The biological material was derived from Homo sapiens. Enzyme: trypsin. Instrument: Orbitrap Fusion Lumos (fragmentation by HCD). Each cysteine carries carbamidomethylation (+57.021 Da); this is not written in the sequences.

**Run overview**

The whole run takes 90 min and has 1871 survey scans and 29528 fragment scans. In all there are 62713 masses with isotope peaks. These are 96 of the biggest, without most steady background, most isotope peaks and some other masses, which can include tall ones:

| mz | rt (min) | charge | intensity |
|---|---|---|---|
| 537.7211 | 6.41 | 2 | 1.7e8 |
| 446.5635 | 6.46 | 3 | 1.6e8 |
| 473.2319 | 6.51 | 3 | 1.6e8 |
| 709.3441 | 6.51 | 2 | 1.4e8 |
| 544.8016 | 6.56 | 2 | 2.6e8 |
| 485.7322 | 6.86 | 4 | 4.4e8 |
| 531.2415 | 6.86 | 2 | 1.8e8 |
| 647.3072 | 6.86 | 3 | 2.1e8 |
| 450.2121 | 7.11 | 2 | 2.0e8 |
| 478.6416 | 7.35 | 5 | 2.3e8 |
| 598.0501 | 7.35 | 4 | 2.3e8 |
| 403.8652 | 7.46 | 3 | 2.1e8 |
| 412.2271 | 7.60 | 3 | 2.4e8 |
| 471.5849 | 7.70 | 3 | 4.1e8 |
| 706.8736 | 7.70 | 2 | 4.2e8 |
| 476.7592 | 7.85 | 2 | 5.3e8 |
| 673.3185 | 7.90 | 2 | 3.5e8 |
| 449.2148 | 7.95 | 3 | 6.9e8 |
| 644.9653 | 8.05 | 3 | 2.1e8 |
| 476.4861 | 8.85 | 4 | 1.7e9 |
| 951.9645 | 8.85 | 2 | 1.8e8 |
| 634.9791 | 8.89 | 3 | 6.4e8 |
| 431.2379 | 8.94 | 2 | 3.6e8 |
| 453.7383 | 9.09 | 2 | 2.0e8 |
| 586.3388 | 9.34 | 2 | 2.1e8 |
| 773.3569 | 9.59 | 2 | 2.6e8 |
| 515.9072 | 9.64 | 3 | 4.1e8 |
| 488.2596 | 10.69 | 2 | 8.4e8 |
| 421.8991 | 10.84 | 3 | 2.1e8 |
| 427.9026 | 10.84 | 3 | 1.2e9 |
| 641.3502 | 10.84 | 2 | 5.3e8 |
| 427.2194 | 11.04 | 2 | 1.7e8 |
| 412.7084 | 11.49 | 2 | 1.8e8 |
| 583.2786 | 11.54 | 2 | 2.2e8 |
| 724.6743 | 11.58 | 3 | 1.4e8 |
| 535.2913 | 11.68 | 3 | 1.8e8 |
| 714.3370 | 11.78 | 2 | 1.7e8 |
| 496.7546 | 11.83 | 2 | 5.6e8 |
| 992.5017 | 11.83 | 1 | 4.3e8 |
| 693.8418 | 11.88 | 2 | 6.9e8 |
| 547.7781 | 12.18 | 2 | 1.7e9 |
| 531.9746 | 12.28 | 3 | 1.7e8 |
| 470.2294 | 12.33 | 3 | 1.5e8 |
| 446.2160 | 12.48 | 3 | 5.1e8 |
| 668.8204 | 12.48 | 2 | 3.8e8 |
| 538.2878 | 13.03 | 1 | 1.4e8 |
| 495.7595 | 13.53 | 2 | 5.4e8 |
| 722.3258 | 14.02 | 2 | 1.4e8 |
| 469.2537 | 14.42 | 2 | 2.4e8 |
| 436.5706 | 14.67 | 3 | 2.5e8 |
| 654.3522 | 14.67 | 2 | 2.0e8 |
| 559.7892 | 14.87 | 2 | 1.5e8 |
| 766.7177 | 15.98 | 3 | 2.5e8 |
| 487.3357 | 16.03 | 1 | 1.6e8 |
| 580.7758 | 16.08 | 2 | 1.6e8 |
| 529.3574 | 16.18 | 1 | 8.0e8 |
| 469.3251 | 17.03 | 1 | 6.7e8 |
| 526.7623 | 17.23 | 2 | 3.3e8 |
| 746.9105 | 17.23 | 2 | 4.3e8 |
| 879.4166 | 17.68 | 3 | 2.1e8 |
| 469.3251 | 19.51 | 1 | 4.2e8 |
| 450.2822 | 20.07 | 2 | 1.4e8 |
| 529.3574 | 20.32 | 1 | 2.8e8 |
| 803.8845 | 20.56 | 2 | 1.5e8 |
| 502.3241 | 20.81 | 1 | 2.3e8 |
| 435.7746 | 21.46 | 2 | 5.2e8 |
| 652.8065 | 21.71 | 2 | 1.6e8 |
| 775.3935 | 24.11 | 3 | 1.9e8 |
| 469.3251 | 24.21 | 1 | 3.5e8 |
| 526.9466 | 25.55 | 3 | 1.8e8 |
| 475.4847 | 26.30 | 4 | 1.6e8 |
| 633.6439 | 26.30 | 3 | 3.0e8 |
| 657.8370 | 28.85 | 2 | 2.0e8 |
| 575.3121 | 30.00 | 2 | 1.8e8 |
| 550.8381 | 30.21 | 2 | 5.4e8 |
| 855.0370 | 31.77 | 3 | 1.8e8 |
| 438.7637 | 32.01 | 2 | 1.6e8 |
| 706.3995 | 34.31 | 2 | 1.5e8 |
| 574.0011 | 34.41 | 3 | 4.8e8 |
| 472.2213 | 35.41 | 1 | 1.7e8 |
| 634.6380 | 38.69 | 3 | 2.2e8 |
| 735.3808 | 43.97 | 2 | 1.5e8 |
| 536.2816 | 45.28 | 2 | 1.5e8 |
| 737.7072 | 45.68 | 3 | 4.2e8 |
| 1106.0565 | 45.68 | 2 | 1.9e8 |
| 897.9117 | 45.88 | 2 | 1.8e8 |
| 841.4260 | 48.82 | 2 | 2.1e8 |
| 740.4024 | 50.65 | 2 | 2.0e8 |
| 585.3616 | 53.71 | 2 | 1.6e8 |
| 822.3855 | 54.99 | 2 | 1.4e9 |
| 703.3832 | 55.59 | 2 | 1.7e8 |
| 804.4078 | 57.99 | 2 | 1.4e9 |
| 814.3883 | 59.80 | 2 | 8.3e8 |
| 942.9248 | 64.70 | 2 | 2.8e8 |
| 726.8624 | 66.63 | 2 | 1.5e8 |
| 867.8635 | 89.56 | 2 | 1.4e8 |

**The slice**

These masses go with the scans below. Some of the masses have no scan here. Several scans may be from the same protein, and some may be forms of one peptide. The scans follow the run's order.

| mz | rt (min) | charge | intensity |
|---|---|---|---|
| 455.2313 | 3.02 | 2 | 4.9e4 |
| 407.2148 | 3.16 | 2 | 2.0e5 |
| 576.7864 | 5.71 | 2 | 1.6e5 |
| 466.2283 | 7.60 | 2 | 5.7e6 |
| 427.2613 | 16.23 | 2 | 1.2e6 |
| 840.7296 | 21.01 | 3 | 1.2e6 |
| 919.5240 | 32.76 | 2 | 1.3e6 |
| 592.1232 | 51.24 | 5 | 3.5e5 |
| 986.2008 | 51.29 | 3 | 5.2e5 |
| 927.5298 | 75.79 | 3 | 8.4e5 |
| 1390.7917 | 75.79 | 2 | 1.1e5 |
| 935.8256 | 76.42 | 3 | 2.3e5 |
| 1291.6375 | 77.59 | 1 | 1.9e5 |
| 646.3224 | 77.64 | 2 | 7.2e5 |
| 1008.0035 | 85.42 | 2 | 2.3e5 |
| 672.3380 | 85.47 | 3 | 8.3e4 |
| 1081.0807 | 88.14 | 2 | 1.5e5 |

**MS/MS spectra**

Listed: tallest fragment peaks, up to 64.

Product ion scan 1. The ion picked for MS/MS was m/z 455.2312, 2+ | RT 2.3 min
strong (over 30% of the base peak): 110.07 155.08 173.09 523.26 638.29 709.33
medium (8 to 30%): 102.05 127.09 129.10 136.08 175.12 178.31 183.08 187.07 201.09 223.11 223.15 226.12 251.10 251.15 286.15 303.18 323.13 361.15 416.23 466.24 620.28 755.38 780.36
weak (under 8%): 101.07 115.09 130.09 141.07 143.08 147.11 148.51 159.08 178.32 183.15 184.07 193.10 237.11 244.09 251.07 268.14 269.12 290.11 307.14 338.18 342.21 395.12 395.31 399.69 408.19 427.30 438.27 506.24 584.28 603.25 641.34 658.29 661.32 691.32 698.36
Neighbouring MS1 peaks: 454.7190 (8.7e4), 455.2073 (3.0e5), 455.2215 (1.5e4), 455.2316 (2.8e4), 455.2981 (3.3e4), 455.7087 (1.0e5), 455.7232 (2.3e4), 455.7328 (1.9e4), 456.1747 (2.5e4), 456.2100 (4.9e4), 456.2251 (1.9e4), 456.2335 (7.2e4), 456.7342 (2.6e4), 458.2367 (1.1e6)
Rank 1: GPGGPQPGSR
Conf.: 90%
Protein: Protein bassoon (BSN, Q9UPA5)
Marked peaks:
101.07	imm. Q
127.09	a2
155.08	b2
175.12	y1
269.12	b4
416.23	y4
641.34	y6
698.36	y7
755.38	y8
Probably mixed in: EAADGYQR (2+, m/z 455.21): b2 201.09, y2 303.18, y3 466.24, y4 523.26, y5 638.29, y6 709.33, y7 780.36

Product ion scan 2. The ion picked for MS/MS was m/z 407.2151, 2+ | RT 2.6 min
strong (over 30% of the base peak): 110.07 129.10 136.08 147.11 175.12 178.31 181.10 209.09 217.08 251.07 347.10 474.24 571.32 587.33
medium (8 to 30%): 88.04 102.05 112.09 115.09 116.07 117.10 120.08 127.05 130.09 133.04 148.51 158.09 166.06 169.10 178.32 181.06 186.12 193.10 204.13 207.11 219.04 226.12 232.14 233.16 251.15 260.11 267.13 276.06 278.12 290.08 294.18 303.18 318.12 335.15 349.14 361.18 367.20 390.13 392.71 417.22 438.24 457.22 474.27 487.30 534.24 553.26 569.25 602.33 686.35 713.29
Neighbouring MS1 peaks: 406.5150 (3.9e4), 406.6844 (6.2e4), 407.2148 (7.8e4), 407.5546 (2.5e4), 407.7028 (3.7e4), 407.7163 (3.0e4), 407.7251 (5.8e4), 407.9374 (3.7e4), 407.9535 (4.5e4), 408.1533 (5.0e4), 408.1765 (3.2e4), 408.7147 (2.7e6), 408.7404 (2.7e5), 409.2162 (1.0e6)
Rank 1: EPLGNQR
Conf.: 99%
Protein: Protein bassoon (BSN, Q9UPA5)
Marked peaks:
102.05	a1
112.09	imm. R-NH3
158.09	y1-NH3
175.12	y1
209.09	b2-H2O
303.18	y2
417.22	y3
457.22	y4-NH3
474.24	y4
587.33	y5

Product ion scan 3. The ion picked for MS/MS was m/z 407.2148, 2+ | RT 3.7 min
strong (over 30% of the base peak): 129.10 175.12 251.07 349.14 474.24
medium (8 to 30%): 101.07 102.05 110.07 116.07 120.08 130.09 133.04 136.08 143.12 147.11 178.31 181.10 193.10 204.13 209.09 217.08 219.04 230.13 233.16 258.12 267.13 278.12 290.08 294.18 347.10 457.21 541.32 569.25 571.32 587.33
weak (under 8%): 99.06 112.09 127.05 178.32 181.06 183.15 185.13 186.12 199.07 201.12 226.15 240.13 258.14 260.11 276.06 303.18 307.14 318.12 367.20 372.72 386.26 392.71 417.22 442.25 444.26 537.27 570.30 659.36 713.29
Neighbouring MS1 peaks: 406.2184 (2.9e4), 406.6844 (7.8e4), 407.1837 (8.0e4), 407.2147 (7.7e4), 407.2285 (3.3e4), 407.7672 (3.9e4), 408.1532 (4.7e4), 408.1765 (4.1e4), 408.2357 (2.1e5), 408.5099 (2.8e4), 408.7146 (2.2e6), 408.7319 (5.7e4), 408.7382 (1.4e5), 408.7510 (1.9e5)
Same precursor as scan 2. The peaks in common include that scan's y1, y2, y3, y4 and y5.
Rank 1: EPLGNQR
Conf.: 99%
Protein: Protein bassoon (BSN, Q9UPA5)
Marked peaks:
101.07	imm. Q
102.05	a1
112.09	imm. R-NH3
175.12	y1
209.09	b2-H2O
303.18	y2
417.22	y3
457.21	y4-NH3
474.24	y4
570.30	y5-NH3
587.33	y5

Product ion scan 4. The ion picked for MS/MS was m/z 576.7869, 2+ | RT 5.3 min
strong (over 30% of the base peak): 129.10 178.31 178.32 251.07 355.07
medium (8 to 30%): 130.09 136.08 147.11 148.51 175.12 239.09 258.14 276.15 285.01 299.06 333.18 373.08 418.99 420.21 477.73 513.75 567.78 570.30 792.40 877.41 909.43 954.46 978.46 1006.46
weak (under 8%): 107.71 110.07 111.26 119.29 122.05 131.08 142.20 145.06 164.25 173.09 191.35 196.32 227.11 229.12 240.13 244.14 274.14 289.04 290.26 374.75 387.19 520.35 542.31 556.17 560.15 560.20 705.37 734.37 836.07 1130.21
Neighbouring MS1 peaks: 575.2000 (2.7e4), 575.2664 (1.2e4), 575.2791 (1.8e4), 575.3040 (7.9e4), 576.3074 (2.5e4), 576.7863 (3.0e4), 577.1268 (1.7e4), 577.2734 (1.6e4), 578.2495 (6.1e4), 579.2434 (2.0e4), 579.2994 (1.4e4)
Rank 1: SRAPSAYSGEK
Conf.: 99%
Protein: Protein bassoon (BSN, Q9UPA5)
Marked peaks:
129.10	y1-H2O
130.09	y1-NH3
136.08	imm. Y
147.11	y1
227.11	b2-NH3
244.14	b2
258.14	y2-H2O
276.15	y2
333.18	y3
420.21	y4
542.31	a6
567.78	precursor-H2O²⁺
570.30	b6
877.41	b9
909.43	y9
978.46	a10
1006.46	b10

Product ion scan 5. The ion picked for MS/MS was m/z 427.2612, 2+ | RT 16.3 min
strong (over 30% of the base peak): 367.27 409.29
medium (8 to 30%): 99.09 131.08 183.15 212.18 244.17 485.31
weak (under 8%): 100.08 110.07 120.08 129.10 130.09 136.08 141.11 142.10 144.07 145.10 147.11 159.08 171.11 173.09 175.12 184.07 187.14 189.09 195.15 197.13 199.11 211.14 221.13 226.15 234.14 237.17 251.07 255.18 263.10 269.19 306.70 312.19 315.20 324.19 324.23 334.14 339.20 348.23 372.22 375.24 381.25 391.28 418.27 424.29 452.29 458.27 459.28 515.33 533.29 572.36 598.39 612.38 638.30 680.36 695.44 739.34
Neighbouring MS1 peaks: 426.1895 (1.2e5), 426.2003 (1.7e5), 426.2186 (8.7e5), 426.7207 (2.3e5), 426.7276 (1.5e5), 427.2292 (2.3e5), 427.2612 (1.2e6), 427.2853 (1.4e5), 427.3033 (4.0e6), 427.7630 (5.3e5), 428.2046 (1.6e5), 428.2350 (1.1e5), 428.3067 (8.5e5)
Rank 1: ASPAVALPK
Conf.: 90%
Protein: Shugoshin 1 (SGO1, Q5FBB7)
Marked peaks:
129.10	y1-H2O
130.09	y1-NH3
131.08	a2
147.11	y1
159.08	b2
226.15	y2-H2O
244.17	y2
348.23	y7²⁺
598.39	y6
695.44	y7

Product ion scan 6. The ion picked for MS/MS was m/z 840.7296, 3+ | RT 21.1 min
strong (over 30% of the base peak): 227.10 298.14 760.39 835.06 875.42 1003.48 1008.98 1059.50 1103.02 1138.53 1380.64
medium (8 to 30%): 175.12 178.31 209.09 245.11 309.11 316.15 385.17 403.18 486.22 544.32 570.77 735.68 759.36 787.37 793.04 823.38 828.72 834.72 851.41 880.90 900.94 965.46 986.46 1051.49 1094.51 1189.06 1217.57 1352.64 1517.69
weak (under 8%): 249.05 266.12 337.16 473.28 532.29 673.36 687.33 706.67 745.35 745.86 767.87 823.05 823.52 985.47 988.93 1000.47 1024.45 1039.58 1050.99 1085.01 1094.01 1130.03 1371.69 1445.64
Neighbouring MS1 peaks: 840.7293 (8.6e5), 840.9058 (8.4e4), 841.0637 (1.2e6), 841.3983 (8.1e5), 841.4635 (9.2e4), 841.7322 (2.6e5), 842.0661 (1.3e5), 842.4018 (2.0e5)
Rank 1: none found

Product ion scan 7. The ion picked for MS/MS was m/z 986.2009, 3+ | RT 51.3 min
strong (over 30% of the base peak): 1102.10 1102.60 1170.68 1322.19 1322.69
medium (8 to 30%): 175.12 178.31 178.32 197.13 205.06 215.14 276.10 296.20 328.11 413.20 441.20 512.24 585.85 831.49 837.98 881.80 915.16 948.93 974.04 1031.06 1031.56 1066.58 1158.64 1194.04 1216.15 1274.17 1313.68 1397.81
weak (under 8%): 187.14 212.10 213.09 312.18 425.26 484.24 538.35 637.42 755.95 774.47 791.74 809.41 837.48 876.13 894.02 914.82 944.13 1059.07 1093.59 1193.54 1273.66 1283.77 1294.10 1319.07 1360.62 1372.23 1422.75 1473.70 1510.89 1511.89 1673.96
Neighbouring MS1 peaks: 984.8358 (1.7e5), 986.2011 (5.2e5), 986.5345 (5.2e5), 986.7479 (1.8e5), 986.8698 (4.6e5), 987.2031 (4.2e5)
Rank 1: LTVPDDIAANCIYLNIPNKGHVLLHR
Conf.: 99%
Protein: N(G),N(G)-dimethylarginine dimethylaminohydrolase 1 (DDAH1, O94760)
Marked peaks:
175.12	y1
187.14	a2
197.13	b2-H2O
212.10	int PN
213.09	int PD
215.14	b2
296.20	b3-H2O
312.18	y2
328.11	int PDD
413.20	int TVPD
425.26	y3
441.20	int PDDI
512.24	int PDDIA
538.35	y4
585.85	y10²⁺
637.42	y5
755.95	y13²⁺
774.47	y6
831.49	y7
837.48	y14²⁺
837.98	y14²⁺ isotope
881.80	y23³⁺
894.02	y15²⁺
914.82	y24³⁺
915.16	y24³⁺ isotope
974.04	y16²⁺
1031.06	y17²⁺
1031.56	y17²⁺ isotope
1066.58	y18²⁺
1093.59	y19-NH3²⁺
1102.10	y19²⁺
1102.60	y19²⁺ isotope
1158.64	y20²⁺
1170.68	y10
1216.15	y21²⁺
1273.66	y22²⁺
1274.17	y22²⁺ isotope
1283.77	y11
1313.68	y23-NH3²⁺
1322.19	y23²⁺
1322.69	y23²⁺ isotope
1397.81	y12
1510.89	y13
1511.89	y13 isotope
1673.96	y14

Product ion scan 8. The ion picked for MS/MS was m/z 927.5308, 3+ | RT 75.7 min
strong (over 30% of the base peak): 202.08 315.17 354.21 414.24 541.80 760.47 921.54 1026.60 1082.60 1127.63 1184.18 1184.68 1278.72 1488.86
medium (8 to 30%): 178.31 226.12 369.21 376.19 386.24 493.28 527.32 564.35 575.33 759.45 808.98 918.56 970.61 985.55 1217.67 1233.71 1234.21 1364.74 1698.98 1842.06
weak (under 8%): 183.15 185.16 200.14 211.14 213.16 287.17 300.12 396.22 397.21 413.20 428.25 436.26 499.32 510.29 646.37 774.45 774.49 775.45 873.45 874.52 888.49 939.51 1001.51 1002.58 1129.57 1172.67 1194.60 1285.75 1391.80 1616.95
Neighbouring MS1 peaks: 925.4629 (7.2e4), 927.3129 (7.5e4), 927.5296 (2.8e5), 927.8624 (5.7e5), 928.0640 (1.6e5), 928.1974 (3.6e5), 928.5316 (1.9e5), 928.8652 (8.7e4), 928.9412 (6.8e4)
Rank 1: SNLVISDPIPGAKPLPVPPELAPFVGR
Conf.: 99%
Protein: BAR/IMD domain-containing adapter protein 2 (BAIAP2, Q9UQB8)
Marked peaks:
183.15	int PI-CO
185.16	int LV-CO
200.14	int AK
202.08	b2
211.14	int PI
213.16	int LV
226.12	int PGA
287.17	a3
300.12	int SDP
315.17	b3
354.21	int PGAK
386.24	a4
396.22	b4-H2O
397.21	b4-NH3
413.20	int ISDP
414.24	b4
436.26	int PIPGA
493.28	y9²⁺
499.32	a5
510.29	b5-NH3
527.32	b5
541.80	y10²⁺
564.35	int PIPGAK
575.33	y5
646.37	y6
759.45	y7
808.98	y15²⁺
888.49	y8
921.54	y18²⁺
939.51	b9
985.55	y9
1026.60	y20²⁺
1082.60	y10
1127.63	y22²⁺
1184.18	y23²⁺
1184.68	y23²⁺ isotope
1233.71	y24²⁺
1234.21	y24²⁺ isotope
1278.72	y12
1391.80	y13
1488.86	y14
1616.95	y15
1698.98	b17
1842.06	y18

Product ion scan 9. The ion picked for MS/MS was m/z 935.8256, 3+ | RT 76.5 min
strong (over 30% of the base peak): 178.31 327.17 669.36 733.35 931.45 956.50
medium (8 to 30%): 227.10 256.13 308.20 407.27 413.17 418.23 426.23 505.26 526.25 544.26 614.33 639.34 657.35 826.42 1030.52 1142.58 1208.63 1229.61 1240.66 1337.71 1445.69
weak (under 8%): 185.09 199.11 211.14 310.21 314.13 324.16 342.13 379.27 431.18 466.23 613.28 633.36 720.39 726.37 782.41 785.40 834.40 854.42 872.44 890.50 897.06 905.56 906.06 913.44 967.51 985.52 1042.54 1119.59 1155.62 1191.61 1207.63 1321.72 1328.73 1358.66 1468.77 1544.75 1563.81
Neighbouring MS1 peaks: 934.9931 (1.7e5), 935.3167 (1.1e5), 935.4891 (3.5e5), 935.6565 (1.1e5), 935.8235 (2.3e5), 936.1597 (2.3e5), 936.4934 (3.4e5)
Rank 1: ETEALLQSIGISPEPPLVPTPMSPSSK
Conf.: 99%
Protein: Isoform 2 of Cytoplasmic dynein 1 intermediate chain 1 (DYNC1I1, O14576-2) (or a close relative)
Marked peaks:
185.09	int SP
199.11	int PT
211.14	int PL
227.10	int PE
308.20	int PPL
310.21	int PLV
314.13	int SPE
324.16	int PEP
342.13	b3-H2O
407.27	int PPLV
413.17	b4-H2O
418.23	y4
431.18	b4
466.23	y9²⁺
505.26	y5
526.25	b5-H2O
544.26	b5
633.36	int PEPPLV
639.34	b6-H2O
657.35	b6
669.36	y13²⁺
733.35	y7
782.41	y15²⁺
785.40	b7
834.40	y8
854.42	b8-H2O
872.44	b8
913.44	y9-H2O
931.45	y9
985.52	b9
1030.52	y10
1042.54	b10
1155.62	b11
1240.66	y12
1337.71	y13
1563.81	y15

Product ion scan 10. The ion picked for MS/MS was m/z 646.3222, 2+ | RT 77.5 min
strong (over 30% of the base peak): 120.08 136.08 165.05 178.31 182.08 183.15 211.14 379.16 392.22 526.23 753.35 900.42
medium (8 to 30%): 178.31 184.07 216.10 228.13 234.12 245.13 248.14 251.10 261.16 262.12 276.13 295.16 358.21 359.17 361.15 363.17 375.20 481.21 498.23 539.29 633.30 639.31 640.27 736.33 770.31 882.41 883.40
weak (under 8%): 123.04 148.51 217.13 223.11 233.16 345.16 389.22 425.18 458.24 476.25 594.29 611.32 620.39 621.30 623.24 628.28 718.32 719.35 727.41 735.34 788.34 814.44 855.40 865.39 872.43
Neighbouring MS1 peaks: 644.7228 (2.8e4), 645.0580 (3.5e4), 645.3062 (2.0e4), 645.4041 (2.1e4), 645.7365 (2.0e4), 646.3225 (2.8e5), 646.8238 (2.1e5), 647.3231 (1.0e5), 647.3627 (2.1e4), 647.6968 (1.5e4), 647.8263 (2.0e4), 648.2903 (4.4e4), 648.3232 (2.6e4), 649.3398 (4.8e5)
Rank 1: YSQFINFPIY
Conf.: 99%
Protein: Endoplasmin (HSP90B1, P14625)
Marked peaks:
120.08	imm. F
136.08	imm. Y
182.08	y1
183.15	int PI-CO
211.14	int PI
216.10	int SQ
217.13	int FP-CO
223.11	a2
228.13	int IN
233.16	int FI-CO
234.12	int NF-CO
245.13	int FP
248.14	int QF-CO
251.10	b2
261.16	int FI
262.12	int NF
276.13	int QF
295.16	y2
345.16	int SQF-H2O
358.21	int FPI
359.17	int NFP
361.15	b3-H2O
363.17	int SQF
375.20	int FIN
379.16	b3
389.22	int QFI
392.22	y3
476.25	int SQFI
498.23	a4
526.23	b4
539.29	y4
611.32	a5
621.30	b5-H2O
639.31	b5
735.34	b6-H2O
736.33	b6-NH3
753.35	b6
872.43	a7
882.41	b7-H2O
883.40	b7-NH3
900.42	b7

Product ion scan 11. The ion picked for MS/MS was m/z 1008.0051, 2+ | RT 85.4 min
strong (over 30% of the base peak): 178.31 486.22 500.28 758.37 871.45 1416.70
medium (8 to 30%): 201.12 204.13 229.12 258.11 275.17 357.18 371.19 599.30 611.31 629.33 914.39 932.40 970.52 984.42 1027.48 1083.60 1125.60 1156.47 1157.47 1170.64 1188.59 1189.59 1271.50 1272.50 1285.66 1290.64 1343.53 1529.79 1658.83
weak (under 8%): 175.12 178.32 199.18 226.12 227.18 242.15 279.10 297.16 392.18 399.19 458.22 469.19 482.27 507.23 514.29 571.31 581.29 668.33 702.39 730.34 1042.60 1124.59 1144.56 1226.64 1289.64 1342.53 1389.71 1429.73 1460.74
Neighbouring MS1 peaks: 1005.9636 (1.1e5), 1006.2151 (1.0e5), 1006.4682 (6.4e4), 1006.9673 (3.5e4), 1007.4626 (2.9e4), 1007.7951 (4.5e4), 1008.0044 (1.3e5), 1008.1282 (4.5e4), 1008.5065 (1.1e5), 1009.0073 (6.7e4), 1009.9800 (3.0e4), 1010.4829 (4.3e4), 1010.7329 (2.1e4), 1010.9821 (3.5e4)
Rank 1: DLQEIMDSLVLEEPGAAGK
Conf.: 99%
Protein: Pleckstrin homology-like domain family B member 1 (PHLDB1, Q86UU1)
Marked peaks:
201.12	a2
204.13	y2
226.12	int PGA
229.12	b2
242.15	int LQ
258.11	int QE
275.17	y3
297.16	int PGAA
357.18	b3
371.19	int LQE
458.22	a4
469.19	b4-NH3
486.22	b4
500.28	y6
571.31	a5
581.29	b5-H2O
599.30	b5
611.31	y7-H2O
629.33	y7
730.34	b6
758.37	y8
871.45	y9
914.39	b8-H2O
932.40	b8
970.52	y10
1027.48	b9-H2O
1083.60	y11
1144.56	b10
1170.64	y12
1285.66	y13
1416.70	y14
1529.79	y15
1658.83	y16
Probably mixed in: LLASEIYDILQSSNMADGDSFNEMNSR (3+, m/z 1007.46): y1 175.12, b2 227.18, y4 507.23, b5 514.29, y8 984.42, y10 1156.47, y11 1271.50, y12 1342.53

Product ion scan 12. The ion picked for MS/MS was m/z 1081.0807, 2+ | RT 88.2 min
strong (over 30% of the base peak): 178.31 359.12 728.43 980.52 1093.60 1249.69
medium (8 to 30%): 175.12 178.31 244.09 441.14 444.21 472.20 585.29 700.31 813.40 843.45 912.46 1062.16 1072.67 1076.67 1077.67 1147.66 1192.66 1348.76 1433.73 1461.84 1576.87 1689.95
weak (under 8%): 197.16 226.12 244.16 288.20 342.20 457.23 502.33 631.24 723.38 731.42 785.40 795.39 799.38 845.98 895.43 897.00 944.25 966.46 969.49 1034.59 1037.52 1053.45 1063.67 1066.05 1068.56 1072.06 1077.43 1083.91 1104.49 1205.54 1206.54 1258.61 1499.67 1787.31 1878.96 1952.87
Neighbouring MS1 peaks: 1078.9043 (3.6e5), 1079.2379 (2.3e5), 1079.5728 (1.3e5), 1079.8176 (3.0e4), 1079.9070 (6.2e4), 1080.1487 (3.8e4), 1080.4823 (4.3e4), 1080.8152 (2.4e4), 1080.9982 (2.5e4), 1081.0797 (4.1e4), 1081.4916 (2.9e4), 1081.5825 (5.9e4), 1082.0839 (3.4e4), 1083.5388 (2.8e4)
Rank 1: DQDILDLVGVLHDPETLLR
Conf.: 99%
Protein: Porphobilinogen deaminase (HMBS, P08397)
Marked peaks:
175.12	y1
244.09	b2
288.20	y2
342.20	int DIL
359.12	b3
444.21	a4
457.23	int DILD
472.20	b4
502.33	y4
585.29	b5
700.31	b6
728.43	y6
731.42	y13²⁺
785.40	a7
795.39	b7-H2O
813.40	b7
843.45	y7
912.46	b8
969.49	b9
980.52	y8
1068.56	b10
1072.06	precursor-H2O²⁺
1093.60	y9
1192.66	y10
1249.69	y11
1348.76	y12
1433.73	b13
1461.84	y13
1576.87	y14
1689.95	y15

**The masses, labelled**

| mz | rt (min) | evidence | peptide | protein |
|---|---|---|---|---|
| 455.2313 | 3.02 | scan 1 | GPGGPQPGSR | BSN |
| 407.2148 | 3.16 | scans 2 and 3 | EPLGNQR | BSN |
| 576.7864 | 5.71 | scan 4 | SRAPSAYSGEK | BSN |
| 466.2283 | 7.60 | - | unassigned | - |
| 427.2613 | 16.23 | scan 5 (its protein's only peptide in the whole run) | ASPAVALPK | SGO1 (rests on one peptide) |
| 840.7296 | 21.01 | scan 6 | unassigned | - |
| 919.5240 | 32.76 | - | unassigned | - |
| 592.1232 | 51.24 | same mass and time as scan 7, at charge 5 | LTVPDDIAANCIYLNIPNKGHVLLHR | DDAH1 |
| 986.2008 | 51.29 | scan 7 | LTVPDDIAANCIYLNIPNKGHVLLHR | DDAH1 |
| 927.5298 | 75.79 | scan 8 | SNLVISDPIPGAKPLPVPPELAPFVGR | BAIAP2 |
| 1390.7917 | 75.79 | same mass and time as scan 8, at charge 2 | SNLVISDPIPGAKPLPVPPELAPFVGR | BAIAP2 |
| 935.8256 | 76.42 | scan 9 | ETEALLQSIGISPEPPLVPTPMSPSSK | DYNC1I1 (or a close relative) |
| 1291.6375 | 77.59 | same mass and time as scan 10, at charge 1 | YSQFINFPIY | HSP90B1 |
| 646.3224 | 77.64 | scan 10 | YSQFINFPIY | HSP90B1 |
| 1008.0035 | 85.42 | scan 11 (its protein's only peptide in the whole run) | DLQEIMDSLVLEEPGAAGK | PHLDB1 (rests on one peptide) |
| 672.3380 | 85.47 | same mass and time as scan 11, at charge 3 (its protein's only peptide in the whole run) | DLQEIMDSLVLEEPGAAGK | PHLDB1 (rests on one peptide) |
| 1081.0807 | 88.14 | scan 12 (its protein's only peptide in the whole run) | DQDILDLVGVLHDPETLLR | HMBS (rests on one peptide) |

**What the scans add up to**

- Scans 1, 2, 3 and 4: 3 peptides of Protein bassoon (BSN, Q9UPA5). These scans cover residues 84-90, 268-277 and 3443-3453 of its 3926 residues.